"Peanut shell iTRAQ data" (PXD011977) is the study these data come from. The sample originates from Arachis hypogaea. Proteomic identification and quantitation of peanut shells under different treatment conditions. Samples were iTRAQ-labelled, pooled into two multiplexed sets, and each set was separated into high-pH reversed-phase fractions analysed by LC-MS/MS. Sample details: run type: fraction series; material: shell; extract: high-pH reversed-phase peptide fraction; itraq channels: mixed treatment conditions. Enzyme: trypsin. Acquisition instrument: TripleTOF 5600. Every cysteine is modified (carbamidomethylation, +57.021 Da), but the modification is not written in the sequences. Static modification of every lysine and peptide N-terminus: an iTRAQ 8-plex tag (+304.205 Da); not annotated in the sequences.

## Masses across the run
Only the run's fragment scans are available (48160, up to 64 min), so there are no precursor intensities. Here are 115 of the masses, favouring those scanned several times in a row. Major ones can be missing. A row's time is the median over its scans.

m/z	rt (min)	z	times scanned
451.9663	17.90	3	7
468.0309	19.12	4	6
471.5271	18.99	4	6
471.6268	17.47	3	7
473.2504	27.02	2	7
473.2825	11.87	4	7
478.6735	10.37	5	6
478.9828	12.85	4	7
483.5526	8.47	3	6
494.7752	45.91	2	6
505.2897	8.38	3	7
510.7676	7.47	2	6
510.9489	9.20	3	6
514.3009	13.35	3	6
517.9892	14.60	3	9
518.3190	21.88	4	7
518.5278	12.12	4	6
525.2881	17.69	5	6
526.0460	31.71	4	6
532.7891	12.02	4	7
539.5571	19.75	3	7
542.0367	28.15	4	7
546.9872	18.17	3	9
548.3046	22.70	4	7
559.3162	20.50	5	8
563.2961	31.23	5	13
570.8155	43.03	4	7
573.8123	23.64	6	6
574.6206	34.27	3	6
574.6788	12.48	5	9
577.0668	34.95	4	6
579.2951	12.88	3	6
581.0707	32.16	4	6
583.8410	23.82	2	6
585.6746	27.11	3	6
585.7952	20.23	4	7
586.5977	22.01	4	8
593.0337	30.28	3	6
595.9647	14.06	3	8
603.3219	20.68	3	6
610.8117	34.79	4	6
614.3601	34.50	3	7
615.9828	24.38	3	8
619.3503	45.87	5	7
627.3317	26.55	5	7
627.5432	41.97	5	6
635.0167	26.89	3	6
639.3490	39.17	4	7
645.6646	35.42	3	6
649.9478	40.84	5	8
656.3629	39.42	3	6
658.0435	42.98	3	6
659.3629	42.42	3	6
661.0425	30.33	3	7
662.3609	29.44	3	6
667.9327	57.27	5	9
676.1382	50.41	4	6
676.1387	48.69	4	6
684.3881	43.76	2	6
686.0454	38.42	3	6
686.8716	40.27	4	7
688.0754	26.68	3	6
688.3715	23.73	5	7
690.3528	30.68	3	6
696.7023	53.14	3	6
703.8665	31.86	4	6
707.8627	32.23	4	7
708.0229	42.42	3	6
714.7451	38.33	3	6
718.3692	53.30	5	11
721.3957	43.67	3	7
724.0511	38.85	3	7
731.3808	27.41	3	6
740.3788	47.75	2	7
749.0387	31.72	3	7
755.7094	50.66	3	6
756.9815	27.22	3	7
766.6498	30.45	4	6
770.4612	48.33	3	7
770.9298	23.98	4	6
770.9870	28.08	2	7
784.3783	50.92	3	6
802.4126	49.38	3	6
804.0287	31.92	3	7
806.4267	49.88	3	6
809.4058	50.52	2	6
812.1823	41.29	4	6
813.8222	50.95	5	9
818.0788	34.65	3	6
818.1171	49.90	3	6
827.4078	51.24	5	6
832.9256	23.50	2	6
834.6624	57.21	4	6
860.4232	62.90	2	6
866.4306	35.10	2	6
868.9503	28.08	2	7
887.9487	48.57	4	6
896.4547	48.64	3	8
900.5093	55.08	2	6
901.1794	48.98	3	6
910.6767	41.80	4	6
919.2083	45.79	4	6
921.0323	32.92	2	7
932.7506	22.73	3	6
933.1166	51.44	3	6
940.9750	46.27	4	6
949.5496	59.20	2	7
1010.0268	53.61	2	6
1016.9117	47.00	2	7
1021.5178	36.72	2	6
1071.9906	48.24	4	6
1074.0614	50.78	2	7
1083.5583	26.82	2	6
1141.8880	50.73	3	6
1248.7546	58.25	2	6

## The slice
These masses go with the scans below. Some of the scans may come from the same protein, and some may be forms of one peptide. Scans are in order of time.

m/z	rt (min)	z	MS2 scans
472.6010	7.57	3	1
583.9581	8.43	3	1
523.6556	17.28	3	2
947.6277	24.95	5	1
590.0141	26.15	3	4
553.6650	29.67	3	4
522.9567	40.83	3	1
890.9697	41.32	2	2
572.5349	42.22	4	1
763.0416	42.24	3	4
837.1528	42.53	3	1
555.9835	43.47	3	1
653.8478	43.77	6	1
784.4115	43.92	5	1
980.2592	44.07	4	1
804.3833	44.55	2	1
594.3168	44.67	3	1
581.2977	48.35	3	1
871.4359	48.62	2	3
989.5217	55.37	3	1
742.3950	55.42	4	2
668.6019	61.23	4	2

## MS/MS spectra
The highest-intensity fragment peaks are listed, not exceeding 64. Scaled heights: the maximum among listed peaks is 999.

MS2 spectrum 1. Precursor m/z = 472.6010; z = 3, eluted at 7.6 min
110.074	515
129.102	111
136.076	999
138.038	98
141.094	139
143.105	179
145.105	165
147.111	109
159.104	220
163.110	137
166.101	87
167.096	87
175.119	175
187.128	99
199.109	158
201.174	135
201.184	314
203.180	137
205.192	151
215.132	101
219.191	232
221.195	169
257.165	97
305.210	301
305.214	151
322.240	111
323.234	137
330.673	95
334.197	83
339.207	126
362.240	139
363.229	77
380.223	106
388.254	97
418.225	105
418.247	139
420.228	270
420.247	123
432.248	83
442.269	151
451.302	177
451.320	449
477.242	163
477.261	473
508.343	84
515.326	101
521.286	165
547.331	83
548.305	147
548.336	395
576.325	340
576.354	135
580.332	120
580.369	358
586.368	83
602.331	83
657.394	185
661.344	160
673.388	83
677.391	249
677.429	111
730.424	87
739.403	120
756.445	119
Leading candidate: DGVYPEK
Conf.: 0.80
Next best: none
Source protein: Photosystem I reaction center subunit II, chloroplastic (Ahy_B09g095808, A0A444XGJ6), if the peptide is right
Fragment matches: 136.076: immonium Y, 305.214: whole tag, 339.207: y3^2, 420.247: b1, 451.320: y1, 477.261: b2, 548.336: a3, 576.325: b3, 580.369: y2, 739.403: b4

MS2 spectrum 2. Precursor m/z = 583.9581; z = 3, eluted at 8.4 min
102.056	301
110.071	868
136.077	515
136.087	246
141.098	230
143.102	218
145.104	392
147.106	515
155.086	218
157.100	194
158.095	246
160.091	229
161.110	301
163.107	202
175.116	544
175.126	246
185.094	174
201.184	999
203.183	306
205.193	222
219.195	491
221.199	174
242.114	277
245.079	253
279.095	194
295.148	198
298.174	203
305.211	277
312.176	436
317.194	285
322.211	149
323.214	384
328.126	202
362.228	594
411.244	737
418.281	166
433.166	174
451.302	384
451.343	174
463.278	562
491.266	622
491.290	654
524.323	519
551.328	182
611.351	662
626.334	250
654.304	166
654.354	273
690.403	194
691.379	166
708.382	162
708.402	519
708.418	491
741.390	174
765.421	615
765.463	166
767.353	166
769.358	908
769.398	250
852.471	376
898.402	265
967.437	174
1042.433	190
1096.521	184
Leading candidate: GEYDESGPSIVHR
Conf.: 0.99
Next best: none
Source protein: Actin (Ahy_A10g048551, A0A445B5F8)
Fragment matches: 110.071: immonium H, 136.077: immonium Y, 158.095: y1-NH3, 175.116: y1, 279.095: internal YD, 295.148: y2-NH3, 298.174: internal PSI, 305.211: whole tag, 312.176: y2, 362.228: b1, 411.244: y3, 463.278: a2, 491.266: y9^2, 524.323: y4, 611.351: y5, 626.334: a3, 690.403: y6-H2O, 691.379: y6-NH3, 708.418: y6, 765.421: y7, 769.358: b4, 852.471: y8, 898.402: b5, 967.437: b6-H2O, 1042.433: b7, 1096.521: y10

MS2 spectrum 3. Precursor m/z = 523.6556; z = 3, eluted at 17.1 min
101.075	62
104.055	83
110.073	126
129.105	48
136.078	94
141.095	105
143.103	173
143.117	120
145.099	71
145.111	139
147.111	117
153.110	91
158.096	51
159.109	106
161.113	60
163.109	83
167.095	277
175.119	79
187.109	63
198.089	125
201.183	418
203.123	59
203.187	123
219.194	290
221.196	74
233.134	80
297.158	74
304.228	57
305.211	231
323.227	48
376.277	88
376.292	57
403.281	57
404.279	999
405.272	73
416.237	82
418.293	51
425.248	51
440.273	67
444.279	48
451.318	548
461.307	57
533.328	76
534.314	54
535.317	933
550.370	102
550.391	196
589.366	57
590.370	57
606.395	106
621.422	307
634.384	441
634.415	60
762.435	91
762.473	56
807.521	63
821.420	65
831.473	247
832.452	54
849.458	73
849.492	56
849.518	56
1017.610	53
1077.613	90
Leading candidate: VMVQSVAVK
Conf.: 0.99
Next best: none
Source protein: Dolichyl-diphosphooligosaccharide--protein glycosyltransferase subunit 1 (Ahy_A08g037775, A0A445BRX5)
Fragment matches: 104.055: immonium M, 305.211: whole tag, 376.292: a1, 404.279: b1, 451.318: y1, 535.317: b2, 550.391: y2, 606.395: a3, 621.422: y3, 634.384: b3, 762.435: b4, 807.521: y5, 831.473: b5-H2O, 832.452: b5-NH3, 849.492: b5, 1017.610: y7-NH3

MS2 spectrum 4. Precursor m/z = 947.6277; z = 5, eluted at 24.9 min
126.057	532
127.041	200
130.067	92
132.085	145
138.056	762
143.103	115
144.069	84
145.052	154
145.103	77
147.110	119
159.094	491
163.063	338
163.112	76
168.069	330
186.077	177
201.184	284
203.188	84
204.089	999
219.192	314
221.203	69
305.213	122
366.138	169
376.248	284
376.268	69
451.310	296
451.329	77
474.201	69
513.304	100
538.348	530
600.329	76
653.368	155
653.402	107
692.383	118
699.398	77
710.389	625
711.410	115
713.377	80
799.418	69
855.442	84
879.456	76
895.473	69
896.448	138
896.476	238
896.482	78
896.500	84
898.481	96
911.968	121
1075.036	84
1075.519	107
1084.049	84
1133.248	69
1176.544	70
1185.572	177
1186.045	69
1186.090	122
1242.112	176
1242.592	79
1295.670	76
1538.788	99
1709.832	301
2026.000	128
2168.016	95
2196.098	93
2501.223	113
Leading candidate: no peptide assigned

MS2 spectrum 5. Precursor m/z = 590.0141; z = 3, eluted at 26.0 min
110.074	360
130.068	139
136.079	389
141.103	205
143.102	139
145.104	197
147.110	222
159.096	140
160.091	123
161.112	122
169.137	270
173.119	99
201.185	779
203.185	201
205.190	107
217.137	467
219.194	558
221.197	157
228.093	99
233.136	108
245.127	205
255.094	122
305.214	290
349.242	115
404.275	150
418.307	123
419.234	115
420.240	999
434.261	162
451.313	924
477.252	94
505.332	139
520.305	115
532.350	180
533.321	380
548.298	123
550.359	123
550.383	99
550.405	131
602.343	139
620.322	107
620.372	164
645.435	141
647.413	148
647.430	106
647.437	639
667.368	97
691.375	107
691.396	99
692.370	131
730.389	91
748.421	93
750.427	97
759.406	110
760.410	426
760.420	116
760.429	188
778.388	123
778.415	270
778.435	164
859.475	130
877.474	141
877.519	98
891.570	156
Leading candidate: DISASVPFPVK
Conf.: 0.99
Next best: none
Source protein: Dolichyl-diphosphooligosaccharide--protein glycosyltransferase subunit 1 (Ahy_A08g037775, A0A445BRX5)
Fragment matches: 305.214: whole tag, 420.240: b1, 451.313: y1, 505.332: a2, 533.321: b2, 550.383: y2, 602.343: b3-H2O, 647.437: y3, 691.396: b4, 750.427: a5, 760.410: b5-H2O, 778.415: b5, 859.475: b6-H2O, 891.570: y5

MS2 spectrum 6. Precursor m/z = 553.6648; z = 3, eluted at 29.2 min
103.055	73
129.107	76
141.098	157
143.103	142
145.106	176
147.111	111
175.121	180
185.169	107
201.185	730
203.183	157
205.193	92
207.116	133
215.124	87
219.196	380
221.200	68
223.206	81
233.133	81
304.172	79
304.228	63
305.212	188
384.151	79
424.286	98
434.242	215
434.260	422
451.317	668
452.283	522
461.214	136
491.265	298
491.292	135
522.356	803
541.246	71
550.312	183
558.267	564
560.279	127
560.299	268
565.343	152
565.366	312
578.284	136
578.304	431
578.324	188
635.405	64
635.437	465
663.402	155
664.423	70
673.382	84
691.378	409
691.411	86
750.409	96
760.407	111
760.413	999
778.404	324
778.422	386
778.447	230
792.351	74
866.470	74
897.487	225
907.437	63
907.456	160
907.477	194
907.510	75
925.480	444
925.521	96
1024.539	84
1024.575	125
Leading candidate: EGSLSFVLAK
Conf.: 0.99
Next best: none
Source protein: Aspartic proteinase (Ahy_B09g096232, A0A444XJA2)
Fragment matches: 305.212: whole tag, 434.260: b1, 451.317: y1, 522.356: y2, 550.312: a3, 560.299: b3-H2O, 578.304: b3, 635.437: y3, 673.382: b4-H2O, 760.413: b5-H2O, 778.422: b5, 907.477: b6-H2O, 925.480: b6, 1024.575: b7

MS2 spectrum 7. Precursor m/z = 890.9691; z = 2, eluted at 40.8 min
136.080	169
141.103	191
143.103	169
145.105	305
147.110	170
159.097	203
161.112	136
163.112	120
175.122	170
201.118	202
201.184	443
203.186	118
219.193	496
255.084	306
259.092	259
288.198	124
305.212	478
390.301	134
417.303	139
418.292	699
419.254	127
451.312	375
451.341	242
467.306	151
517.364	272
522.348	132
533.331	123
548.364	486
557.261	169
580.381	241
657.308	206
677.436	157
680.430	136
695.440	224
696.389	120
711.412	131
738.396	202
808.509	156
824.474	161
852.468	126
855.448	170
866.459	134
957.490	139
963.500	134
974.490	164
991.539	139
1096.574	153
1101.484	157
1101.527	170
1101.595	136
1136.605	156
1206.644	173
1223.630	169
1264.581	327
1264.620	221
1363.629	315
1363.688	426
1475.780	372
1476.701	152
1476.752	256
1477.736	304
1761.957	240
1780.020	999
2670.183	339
Leading candidate: IVYGSGSISGFFSR
Conf.: 0.90
Next best: none
Source protein: Aspartic proteinase (Ahy_B09g096232, A0A444XJA2)
Fragment matches: 175.122: y1, 305.212: whole tag, 390.301: a1, 418.292: b1, 517.364: b2, 680.430: b3, 824.474: b5, 957.490: y9, 1101.527: y11, 1264.581: y12, 1363.688: y13

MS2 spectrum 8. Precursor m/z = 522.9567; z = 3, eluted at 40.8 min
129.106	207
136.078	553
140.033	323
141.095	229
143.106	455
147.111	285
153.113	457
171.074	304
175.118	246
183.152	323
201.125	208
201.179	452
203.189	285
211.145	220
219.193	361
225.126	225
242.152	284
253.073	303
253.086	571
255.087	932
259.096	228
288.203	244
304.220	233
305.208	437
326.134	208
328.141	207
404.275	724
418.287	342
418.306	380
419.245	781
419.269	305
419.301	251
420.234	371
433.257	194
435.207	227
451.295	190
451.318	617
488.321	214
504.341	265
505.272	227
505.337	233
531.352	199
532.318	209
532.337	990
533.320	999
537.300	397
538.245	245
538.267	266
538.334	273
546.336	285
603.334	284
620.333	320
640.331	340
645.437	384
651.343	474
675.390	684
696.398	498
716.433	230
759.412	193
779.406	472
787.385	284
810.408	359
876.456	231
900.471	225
Leading candidate: LQELQIEFSR
Conf.: 0.90
Next best: none
Source protein: YbaK/aminoacyl-tRNA synthetase-associated domain-containing protein (Ahy_A07g033654, A0A445C9R6)
Fragment matches: 175.118: y1, 305.208: whole tag, 418.287: b1, 538.267: y4, 651.343: y5, 675.390: b3, 779.406: y6

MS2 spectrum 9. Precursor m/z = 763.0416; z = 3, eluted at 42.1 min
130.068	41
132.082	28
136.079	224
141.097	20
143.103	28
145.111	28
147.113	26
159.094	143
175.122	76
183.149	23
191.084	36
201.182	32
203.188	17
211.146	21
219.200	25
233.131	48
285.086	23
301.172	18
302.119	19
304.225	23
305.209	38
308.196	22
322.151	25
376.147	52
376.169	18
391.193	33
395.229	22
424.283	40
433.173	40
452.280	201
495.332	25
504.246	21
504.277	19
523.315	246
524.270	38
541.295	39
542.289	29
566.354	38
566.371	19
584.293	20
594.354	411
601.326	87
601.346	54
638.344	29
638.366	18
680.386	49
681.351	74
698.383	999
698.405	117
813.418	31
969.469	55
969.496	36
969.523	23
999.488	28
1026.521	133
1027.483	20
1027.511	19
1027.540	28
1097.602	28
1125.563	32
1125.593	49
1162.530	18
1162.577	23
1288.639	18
Leading candidate: FAAPYDGVYWDPPLSER
Conf.: 0.99
Next best: none
Source protein: 1,4-alpha-glucan-branching enzyme 1, chloroplastic/amyloplastic (Ahy_A08g037742, A0A445BRM6)
Fragment matches: 136.079: immonium Y, 159.094: immonium W, 175.122: y1, 301.172: y5^2, 308.196: internal PPL, 376.147: internal PYD, 391.193: y3, 395.229: internal PPLS, 424.283: a1, 433.173: internal PYDG, 452.280: b1, 495.332: a2, 504.277: y4, 523.315: b2, 524.270: internal PPLSE, 566.354: a3, 584.293: y5-NH3, 594.354: b3, 601.326: y5, 680.386: y6-H2O, 681.351: y6-NH3, 698.383: y6, 813.418: y7, 969.496: b6, 999.488: y8, 1026.521: b7, 1125.593: b8, 1162.530: y9, 1288.639: b9

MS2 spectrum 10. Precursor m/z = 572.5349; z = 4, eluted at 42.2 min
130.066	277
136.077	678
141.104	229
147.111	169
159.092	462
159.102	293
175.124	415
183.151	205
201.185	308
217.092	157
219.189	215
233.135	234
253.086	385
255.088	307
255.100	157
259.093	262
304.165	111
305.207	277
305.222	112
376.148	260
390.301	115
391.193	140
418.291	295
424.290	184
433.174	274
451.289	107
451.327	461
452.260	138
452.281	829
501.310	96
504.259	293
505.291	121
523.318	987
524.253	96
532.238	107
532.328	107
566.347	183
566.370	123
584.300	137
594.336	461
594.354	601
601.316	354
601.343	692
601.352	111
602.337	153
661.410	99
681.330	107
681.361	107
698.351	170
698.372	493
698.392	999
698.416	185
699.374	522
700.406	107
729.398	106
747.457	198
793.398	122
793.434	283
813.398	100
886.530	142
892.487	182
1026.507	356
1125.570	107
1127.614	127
The same neutral mass as scan 9, at another charge and at about the same time. The peaks in common include that scan's b1, b2, b3, b7, b8, y3 and y6.
Leading candidate: FAAPYDGVYWDPPLSER
Conf.: 0.99
Next best: none
Source protein: 1,4-alpha-glucan-branching enzyme 1, chloroplastic/amyloplastic (Ahy_A08g037742, A0A445BRM6)
Fragment matches: 136.077: immonium Y, 159.092: immonium W, 304.165: y2, 376.148: internal PYD, 391.193: y3, 424.290: a1, 433.174: internal PYDG, 452.281: b1, 523.318: b2, 532.238: internal PYDGV, 566.370: a3, 584.300: y5-NH3, 594.354: b3, 681.361: y6-NH3, 698.392: y6, 813.398: y7, 1026.507: b7, 1125.570: b8

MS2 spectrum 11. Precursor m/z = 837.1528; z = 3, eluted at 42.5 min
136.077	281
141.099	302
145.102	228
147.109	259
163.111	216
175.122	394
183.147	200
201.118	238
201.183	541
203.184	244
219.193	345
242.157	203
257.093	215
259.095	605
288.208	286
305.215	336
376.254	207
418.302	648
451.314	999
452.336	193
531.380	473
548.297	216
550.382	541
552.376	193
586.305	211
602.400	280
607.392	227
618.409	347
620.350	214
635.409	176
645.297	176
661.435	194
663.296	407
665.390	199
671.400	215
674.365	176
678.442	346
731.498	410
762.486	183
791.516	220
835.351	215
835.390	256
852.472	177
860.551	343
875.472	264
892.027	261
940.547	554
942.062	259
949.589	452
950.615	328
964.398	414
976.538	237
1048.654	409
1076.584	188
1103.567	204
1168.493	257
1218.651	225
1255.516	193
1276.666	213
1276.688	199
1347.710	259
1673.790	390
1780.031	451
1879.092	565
Leading candidate: LISIEN(+0.98)GADGALVGTLQVK isolated at M+2
Conf.: 0.85
Next best: LISIENGADGALVGTLQVK isolated at M+3 0.05
The 1 Da shift has two readings: isotope or deamidation.
Source protein: alpha-D-xyloside xylohydrolase (DS421_19g671600, A0A6B9VD99)
Fragment matches (top candidate): 418.302: b1, 451.314: y1, 531.380: b2, 550.382: y2, 618.409: b3, 678.442: y3, 731.498: b4, 791.516: y4, 860.551: b5, 949.589: y6, 1048.654: y7, 1218.651: b9

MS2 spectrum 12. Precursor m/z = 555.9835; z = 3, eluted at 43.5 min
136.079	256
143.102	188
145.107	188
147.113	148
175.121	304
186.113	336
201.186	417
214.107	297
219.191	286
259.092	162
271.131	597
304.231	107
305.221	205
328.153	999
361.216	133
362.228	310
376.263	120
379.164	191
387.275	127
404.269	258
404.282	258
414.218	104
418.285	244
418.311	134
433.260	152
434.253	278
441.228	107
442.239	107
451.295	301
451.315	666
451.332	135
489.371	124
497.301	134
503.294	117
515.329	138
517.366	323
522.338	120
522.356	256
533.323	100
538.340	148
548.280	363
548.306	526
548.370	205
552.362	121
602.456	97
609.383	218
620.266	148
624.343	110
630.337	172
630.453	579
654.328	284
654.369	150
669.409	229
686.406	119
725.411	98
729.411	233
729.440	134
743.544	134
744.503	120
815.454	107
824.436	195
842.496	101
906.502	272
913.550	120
Leading candidate: GYEVAIVDNLIR
Conf.: 0.90
Next best: none
Source protein: UDP-sulfoquinovose synthase (SQD1, H9L6X4)
Fragment matches: 175.121: y1, 362.228: b1, 497.301: a2, 515.329: y4, 630.337: y5, 654.328: b3, 729.411: y6, 824.436: b5, 842.496: y7, 913.550: y8

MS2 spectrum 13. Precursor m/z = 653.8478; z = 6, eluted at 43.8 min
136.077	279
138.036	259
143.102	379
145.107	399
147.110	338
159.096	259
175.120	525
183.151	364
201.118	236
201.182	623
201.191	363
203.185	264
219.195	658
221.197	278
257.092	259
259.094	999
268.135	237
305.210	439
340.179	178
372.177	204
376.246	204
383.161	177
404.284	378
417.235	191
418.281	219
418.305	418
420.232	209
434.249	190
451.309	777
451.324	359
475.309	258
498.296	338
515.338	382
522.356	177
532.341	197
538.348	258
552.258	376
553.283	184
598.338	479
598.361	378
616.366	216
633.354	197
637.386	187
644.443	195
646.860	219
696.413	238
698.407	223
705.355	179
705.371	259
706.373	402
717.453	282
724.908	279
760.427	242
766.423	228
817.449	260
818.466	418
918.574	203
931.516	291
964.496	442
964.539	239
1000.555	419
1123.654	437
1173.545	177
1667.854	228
Leading candidate: EKEEAPVGFTPPELDPNTPSPIFGGSTGGLLR
Conf.: 0.90
Next best: none
Source protein: Photosystem I reaction center subunit II, chloroplastic (Ahy_B09g095808, A0A444XGJ6)
Fragment matches: 175.120: y1, 305.210: whole tag, 434.249: b1, 498.296: b3^2, 515.338: y5, 598.338: b5^2, 598.361: y6-H2O, 616.366: y6, 646.860: b6^2, 696.413: b7^2, 724.908: b8^2, 760.427: y8, 817.449: y9, 964.539: y10

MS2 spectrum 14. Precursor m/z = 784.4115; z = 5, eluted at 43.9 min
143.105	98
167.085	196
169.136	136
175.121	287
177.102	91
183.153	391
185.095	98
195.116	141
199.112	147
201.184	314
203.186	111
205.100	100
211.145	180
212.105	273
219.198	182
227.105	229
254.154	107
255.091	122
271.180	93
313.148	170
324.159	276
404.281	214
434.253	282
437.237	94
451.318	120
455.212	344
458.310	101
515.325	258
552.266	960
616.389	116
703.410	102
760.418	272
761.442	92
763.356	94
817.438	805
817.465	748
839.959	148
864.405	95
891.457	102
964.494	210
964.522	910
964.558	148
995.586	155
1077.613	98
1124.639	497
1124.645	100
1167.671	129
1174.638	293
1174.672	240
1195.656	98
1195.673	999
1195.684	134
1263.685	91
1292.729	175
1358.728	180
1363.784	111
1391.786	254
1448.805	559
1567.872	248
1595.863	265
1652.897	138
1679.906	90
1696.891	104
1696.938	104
Same neutral mass as scan 13, at another charge and at about the same time. The peaks in common include that scan's b1, y1, y5, y8, y9 and y10.
Leading candidate: EKEEAPVGFTPPELDPNTPSPIFGGSTGGLLR
Conf.: 0.99
Next best: none
Source protein: Photosystem I reaction center subunit II, chloroplastic (Ahy_B09g095808, A0A444XGJ6)
Fragment matches: 175.121: y1, 211.145: internal PI, 271.180: y2-NH3, 313.148: internal PNT, 434.253: b1, 437.237: internal PPEL, 455.212: internal PELD, 458.310: y4, 515.325: y5, 552.266: internal PPELD, 616.389: y6, 703.410: y7, 760.418: y8, 817.465: y9, 839.959: b10-H2O^2, 964.522: y10, 995.586: b3, 1077.613: y11, 1124.639: b4, 1174.672: y12, 1195.673: b5, 1292.729: b6, 1358.728: y14, 1391.786: b7, 1448.805: b8, 1595.863: b9, 1652.897: y17-H2O, 1679.906: b10-NH3, 1696.938: b10

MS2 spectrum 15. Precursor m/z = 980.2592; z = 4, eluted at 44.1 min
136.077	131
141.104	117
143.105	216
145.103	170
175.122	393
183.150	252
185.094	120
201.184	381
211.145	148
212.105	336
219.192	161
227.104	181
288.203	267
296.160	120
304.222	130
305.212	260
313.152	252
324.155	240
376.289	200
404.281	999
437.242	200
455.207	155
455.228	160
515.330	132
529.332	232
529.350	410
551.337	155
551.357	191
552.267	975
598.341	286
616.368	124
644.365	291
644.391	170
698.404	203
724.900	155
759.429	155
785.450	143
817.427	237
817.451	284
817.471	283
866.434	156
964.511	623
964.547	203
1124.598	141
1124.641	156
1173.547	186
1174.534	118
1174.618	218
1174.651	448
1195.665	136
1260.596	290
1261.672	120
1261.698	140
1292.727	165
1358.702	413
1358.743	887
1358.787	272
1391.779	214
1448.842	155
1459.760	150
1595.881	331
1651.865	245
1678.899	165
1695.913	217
The same neutral mass as scan 14, at another charge and at about the same time. Recurring here: that scan's b7, b9, y1, y5, y9, y10, y12 and y14.
Leading candidate: EKEEAPVGFTPPELDPNTPSPIFGGSTGGLLR
Conf.: 0.99
Next best: none
Source protein: Photosystem I reaction center subunit II, chloroplastic (Ahy_B09g095808, A0A444XGJ6)
Fragment matches: 175.122: y1, 288.203: y2, 296.160: internal TPP, 305.212: whole tag, 313.152: internal PNT, 324.155: internal PPE, 515.330: y5, 552.267: internal PPELD, 598.341: b5^2, 616.368: y6, 724.900: b8^2, 817.451: y9, 964.511: y10, 1124.598: b15^2, 1124.641: b4, 1174.651: y12, 1195.665: b5, 1261.698: y13, 1292.727: b6, 1358.743: y14, 1391.779: b7, 1448.842: b8, 1595.881: b9, 1651.865: b26^2, 1678.899: b10-H2O

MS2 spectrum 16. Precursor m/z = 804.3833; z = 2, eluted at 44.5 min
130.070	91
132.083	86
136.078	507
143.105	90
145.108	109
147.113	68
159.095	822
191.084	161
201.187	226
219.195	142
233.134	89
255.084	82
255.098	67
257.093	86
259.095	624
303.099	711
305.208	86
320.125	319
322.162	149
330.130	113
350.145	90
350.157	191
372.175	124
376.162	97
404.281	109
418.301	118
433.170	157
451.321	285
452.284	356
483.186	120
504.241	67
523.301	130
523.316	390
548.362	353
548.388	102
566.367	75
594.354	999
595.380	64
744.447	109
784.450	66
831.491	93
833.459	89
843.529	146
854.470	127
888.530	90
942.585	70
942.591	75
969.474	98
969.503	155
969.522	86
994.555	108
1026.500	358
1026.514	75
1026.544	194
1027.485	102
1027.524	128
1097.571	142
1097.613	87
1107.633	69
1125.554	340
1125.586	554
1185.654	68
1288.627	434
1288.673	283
Relative to scan 9, the neutral mass is about 679.35 Da lighter. The peaks in common include scan 9's b1, b2, b3, b6, b7 and b8. Moved by the same mass: that scan's y9 to 483.186 (y3 here).
Leading candidate: FAAPYDGVYWD
Conf.: 0.99
Next best: none
Source protein: 1,4-alpha-glucan-branching enzyme 1, chloroplastic/amyloplastic (Ahy_A08g037742, A0A445BRM6)
Fragment matches: 136.078: immonium Y, 320.125: y2, 433.170: internal PYDG, 452.284: b1, 483.186: y3, 523.316: b2, 566.367: a3, 594.354: b3, 854.470: b5, 969.503: b6, 1026.514: b7, 1125.586: b8, 1288.673: b9

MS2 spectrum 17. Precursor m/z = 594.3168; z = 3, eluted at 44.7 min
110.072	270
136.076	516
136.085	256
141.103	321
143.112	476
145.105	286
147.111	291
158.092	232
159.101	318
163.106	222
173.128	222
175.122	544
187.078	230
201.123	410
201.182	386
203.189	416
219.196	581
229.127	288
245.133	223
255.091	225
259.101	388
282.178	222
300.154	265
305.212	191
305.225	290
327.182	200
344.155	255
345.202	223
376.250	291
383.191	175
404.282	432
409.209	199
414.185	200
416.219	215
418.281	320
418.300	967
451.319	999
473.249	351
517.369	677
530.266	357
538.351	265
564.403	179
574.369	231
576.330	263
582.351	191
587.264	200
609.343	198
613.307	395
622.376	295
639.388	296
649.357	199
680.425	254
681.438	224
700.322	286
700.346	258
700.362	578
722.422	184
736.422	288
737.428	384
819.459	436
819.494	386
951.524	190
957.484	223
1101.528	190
Same neutral mass as scan 7, at another charge, but 4 min later. Shared peaks include scan 7's b1, b2, b3, y1, y9 and y11.
Leading candidate: IVYGSGSISGFFSR
Conf.: 0.99
Next best: none
Source protein: Aspartic proteinase (Ahy_B09g096232, A0A444XJA2)
Fragment matches: 136.076: immonium Y, 158.092: y1-NH3, 175.122: y1, 305.212: whole tag, 418.300: b1, 517.369: b2, 613.307: y5, 680.425: b3, 700.346: y6, 957.484: y9, 1101.528: y11

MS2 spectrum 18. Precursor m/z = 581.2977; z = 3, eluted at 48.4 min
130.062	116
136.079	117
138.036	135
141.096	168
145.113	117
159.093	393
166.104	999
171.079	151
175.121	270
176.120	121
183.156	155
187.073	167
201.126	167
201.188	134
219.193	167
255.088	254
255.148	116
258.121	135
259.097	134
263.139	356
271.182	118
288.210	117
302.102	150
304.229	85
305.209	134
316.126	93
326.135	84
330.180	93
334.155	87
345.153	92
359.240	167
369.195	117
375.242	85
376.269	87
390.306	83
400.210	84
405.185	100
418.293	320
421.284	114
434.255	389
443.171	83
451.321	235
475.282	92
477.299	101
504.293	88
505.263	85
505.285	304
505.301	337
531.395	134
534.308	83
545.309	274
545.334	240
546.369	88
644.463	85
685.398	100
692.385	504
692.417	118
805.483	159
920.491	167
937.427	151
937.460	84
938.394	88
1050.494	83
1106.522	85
Leading candidate: EAMGEDLFWAIR
Conf.: 0.99
Next best: none
Source protein: FAD-binding PCMH-type domain-containing protein (Ahy_A03g010472, A0A445DMQ1)
Fragment matches: 159.093: immonium W, 175.121: y1, 305.209: whole tag, 359.240: y3, 434.255: b1, 477.299: a2, 505.285: b2, 545.309: y4, 692.385: y5, 805.483: y6, 920.491: y7, 937.427: b6, 1050.494: b7

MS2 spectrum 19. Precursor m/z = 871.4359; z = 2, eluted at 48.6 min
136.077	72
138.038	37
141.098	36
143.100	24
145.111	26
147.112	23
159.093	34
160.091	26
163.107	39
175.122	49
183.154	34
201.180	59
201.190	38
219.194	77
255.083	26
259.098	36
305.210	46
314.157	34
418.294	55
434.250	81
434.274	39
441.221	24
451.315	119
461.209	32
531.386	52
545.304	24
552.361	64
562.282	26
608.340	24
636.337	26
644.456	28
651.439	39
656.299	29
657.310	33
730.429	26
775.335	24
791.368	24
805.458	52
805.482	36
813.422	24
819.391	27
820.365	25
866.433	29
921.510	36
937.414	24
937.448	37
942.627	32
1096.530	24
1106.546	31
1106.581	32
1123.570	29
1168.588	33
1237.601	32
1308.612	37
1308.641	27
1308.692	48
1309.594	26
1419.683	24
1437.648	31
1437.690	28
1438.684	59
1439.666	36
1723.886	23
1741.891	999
The same neutral mass as scan 18, at another charge and at about the same time. The peaks in common include that scan's b1, b6 and y6.
Leading candidate: EAMGEDLFWAIR
Conf.: 0.90
Next best: none
Source protein: FAD-binding PCMH-type domain-containing protein (Ahy_A03g010472, A0A445DMQ1)
Fragment matches: 159.093: immonium W, 305.210: whole tag, 434.250: b1, 608.340: a3, 636.337: b3, 805.482: y6, 937.414: b6, 1106.546: y9, 1237.601: y10, 1308.641: y11, 1741.891: precursor

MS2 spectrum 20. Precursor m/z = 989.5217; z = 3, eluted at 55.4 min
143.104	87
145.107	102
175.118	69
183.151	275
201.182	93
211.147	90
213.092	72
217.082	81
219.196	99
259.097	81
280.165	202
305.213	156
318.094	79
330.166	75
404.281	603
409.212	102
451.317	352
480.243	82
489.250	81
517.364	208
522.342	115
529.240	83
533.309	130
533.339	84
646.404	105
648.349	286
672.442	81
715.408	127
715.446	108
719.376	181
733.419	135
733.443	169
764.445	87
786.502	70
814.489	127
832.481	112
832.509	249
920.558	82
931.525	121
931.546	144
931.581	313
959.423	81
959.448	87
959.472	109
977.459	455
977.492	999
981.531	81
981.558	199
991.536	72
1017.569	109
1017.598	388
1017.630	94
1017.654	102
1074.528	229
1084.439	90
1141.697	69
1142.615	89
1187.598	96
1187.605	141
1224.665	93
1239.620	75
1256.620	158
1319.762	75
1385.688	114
Leading candidate: VEN(+0.98)AGSNPISEILLSFPENQAK
Conf.: 0.90
Next best: none
Source protein: Dolichyl-diphosphooligosaccharide--protein glycosyltransferase subunit 1 (Ahy_A08g037775, A0A445BRX5)
Fragment matches: 305.213: whole tag, 330.166: internal ISE, 404.281: b1, 451.317: y1, 648.349: b3, 719.376: b4, 764.445: y4, 959.472: b7-H2O, 977.492: b7, 1074.528: b8, 1187.605: b9, 1224.665: y8, 1256.620: b10-H2O, 1385.688: b11-H2O

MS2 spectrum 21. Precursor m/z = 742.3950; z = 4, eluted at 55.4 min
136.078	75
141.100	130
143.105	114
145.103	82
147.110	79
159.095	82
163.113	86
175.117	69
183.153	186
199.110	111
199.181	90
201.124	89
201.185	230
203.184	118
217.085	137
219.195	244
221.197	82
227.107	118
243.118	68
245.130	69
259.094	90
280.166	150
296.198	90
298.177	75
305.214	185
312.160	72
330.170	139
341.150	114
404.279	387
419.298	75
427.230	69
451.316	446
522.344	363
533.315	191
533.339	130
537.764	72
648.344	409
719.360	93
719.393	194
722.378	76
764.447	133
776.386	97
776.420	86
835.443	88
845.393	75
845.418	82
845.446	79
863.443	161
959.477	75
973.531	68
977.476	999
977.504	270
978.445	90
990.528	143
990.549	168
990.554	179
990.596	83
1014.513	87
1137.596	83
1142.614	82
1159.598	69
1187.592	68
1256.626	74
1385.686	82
Same neutral mass as scan 20, in a different charge state and at about the same time. Shared peaks include scan 20's b1, b3, b4, b7, b9, y1 and y4.
Leading candidate: VEN(+0.98)AGSNPISEILLSFPENQAK
Conf.: 0.90
Next best: none
Source protein: Dolichyl-diphosphooligosaccharide--protein glycosyltransferase subunit 1 (Ahy_A08g037775, A0A445BRX5)
Fragment matches: 280.166: internal PIS-H2O, 298.177: internal PIS, 404.279: b1, 451.316: y1, 522.344: y2, 533.315: b2, 648.344: b3, 719.393: b4, 764.447: y4, 776.420: b5, 835.443: a6, 845.418: b6-H2O, 863.443: b6, 959.477: b7-H2O, 973.531: y6-NH3, 977.476: b7, 990.554: y6, 1137.596: y7, 1187.592: b9, 1256.626: b10-H2O, 1385.686: b11-H2O

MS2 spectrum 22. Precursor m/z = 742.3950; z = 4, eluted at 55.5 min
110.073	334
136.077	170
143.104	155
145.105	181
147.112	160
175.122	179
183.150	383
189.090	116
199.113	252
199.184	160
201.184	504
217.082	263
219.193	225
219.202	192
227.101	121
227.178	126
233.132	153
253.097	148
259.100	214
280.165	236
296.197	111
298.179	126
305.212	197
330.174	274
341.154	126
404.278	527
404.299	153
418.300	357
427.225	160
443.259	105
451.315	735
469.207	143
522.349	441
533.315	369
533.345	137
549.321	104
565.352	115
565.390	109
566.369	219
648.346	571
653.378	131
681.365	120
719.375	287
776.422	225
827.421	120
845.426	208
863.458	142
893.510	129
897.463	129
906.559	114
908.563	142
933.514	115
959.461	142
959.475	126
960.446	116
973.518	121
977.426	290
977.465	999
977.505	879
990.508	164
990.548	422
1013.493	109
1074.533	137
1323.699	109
Same precursor as scan 21 and at about the same time. Shared peaks include scan 21's b3, b4, b5, b6, b7, y1, y2 and y6.
Leading candidate: VEN(+0.98)AGSNPISEILLSFPENQAK
Conf.: 0.99
Next best: none
Source protein: Dolichyl-diphosphooligosaccharide--protein glycosyltransferase subunit 1 (Ahy_A08g037775, A0A445BRX5)
Fragment matches: 259.100: internal GSN, 305.212: whole tag, 404.278: b1, 451.315: y1, 522.349: y2, 533.315: b2, 648.346: b3, 653.378: internal PISEIL, 719.375: b4, 776.422: b5, 845.426: b6-H2O, 863.458: b6, 893.510: y5, 959.475: b7-H2O, 960.446: b7-NH3, 973.518: y6-NH3, 977.465: b7, 990.548: y6, 1074.533: b8

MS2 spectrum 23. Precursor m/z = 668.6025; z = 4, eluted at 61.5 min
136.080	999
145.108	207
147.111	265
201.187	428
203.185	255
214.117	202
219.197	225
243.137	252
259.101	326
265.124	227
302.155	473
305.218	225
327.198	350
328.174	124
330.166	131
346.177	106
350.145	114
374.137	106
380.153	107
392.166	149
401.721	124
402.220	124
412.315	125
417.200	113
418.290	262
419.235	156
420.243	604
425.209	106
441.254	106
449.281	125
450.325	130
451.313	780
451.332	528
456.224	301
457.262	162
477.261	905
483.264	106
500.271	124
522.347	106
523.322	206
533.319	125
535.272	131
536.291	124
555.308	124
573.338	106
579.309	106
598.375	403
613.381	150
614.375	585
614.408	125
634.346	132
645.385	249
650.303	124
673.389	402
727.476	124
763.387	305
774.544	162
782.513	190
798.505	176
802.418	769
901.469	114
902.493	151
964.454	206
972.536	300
Leading candidate: N(+0.98)GPVEVAFTVYEDFALYK
Conf.: 0.99
Next best: none
Source protein: Peptidase C1A papain C-terminal domain-containing protein (Ahy_A06g027243, A0A445CN03)
Fragment matches: 420.243: b1, 451.313: y1, 477.261: b2, 614.375: y2, 645.385: a4, 673.389: b4, 727.476: y3, 798.505: y4, 802.418: b5, 972.536: b7

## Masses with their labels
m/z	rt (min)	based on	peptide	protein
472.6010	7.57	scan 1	DGVYPEK (uncertain)	Photosystem I reaction center subunit II, chloroplastic (A0A444XGJ6), if the peptide is right
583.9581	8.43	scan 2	GEYDESGPSIVHR	Actin (A0A445B5F8)
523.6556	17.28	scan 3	VMVQSVAVK	Dolichyl-diphosphooligosaccharide--protein glycosyltransferase subunit 1 (A0A445BRX5)
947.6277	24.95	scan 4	unknown	-
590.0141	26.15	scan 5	DISASVPFPVK	Dolichyl-diphosphooligosaccharide--protein glycosyltransferase subunit 1 (A0A445BRX5)
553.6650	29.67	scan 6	EGSLSFVLAK	Aspartic proteinase (A0A444XJA2)
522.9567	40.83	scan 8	LQELQIEFSR	YbaK/aminoacyl-tRNA synthetase-associated domain-containing protein (A0A445C9R6)
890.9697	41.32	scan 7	IVYGSGSISGFFSR	Aspartic proteinase (A0A444XJA2)
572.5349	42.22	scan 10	FAAPYDGVYWDPPLSER	1,4-alpha-glucan-branching enzyme 1, chloroplastic/amyloplastic (A0A445BRM6)
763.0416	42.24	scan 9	FAAPYDGVYWDPPLSER	1,4-alpha-glucan-branching enzyme 1, chloroplastic/amyloplastic (A0A445BRM6)
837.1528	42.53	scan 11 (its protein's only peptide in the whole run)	LISIEN(+0.98)GADGALVGTLQVK isolated at M+2	alpha-D-xyloside xylohydrolase (A0A6B9VD99) (rests on one peptide)
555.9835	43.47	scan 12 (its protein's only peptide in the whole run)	GYEVAIVDNLIR	SQD1 (rests on one peptide)
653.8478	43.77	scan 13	EKEEAPVGFTPPELDPNTPSPIFGGSTGGLLR	Photosystem I reaction center subunit II, chloroplastic (A0A444XGJ6)
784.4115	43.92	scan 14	EKEEAPVGFTPPELDPNTPSPIFGGSTGGLLR	Photosystem I reaction center subunit II, chloroplastic (A0A444XGJ6)
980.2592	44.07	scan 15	EKEEAPVGFTPPELDPNTPSPIFGGSTGGLLR	Photosystem I reaction center subunit II, chloroplastic (A0A444XGJ6)
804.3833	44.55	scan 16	FAAPYDGVYWD	1,4-alpha-glucan-branching enzyme 1, chloroplastic/amyloplastic (A0A445BRM6)
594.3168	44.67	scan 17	IVYGSGSISGFFSR	Aspartic proteinase (A0A444XJA2)
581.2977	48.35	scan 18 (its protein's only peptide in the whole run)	EAMGEDLFWAIR	FAD-binding PCMH-type domain-containing protein (A0A445DMQ1) (rests on one peptide)
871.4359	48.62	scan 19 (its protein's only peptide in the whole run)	EAMGEDLFWAIR	FAD-binding PCMH-type domain-containing protein (A0A445DMQ1) (rests on one peptide)
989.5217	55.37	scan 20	VEN(+0.98)AGSNPISEILLSFPENQAK	Dolichyl-diphosphooligosaccharide--protein glycosyltransferase subunit 1 (A0A445BRX5)
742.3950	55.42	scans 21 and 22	VEN(+0.98)AGSNPISEILLSFPENQAK	Dolichyl-diphosphooligosaccharide--protein glycosyltransferase subunit 1 (A0A445BRX5)
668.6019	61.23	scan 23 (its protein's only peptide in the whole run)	N(+0.98)GPVEVAFTVYEDFALYK	Peptidase C1A papain C-terminal domain-containing protein (A0A445CN03) (rests on one peptide)

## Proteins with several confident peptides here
- Scans 3, 5, 20, 21 and 22: 3 peptides of Dolichyl-diphosphooligosaccharide--protein glycosyltransferase subunit 1 (Ahy_A08g037775, A0A445BRX5). These scans cover residues 51-72, 168-176 and 392-402 of its 627 residues.
- Scans 6, 7 and 17: 2 peptides of Aspartic proteinase (Ahy_B09g096232, A0A444XJA2). These scans cover residues 146-159 and 180-189 of its 528 residues.
- Scans 9, 10 and 16: 2 peptides of 1,4-alpha-glucan-branching enzyme 1, chloroplastic/amyloplastic (Ahy_A08g037742, A0A445BRM6). These scans cover residues 225-241 of its 856 residues.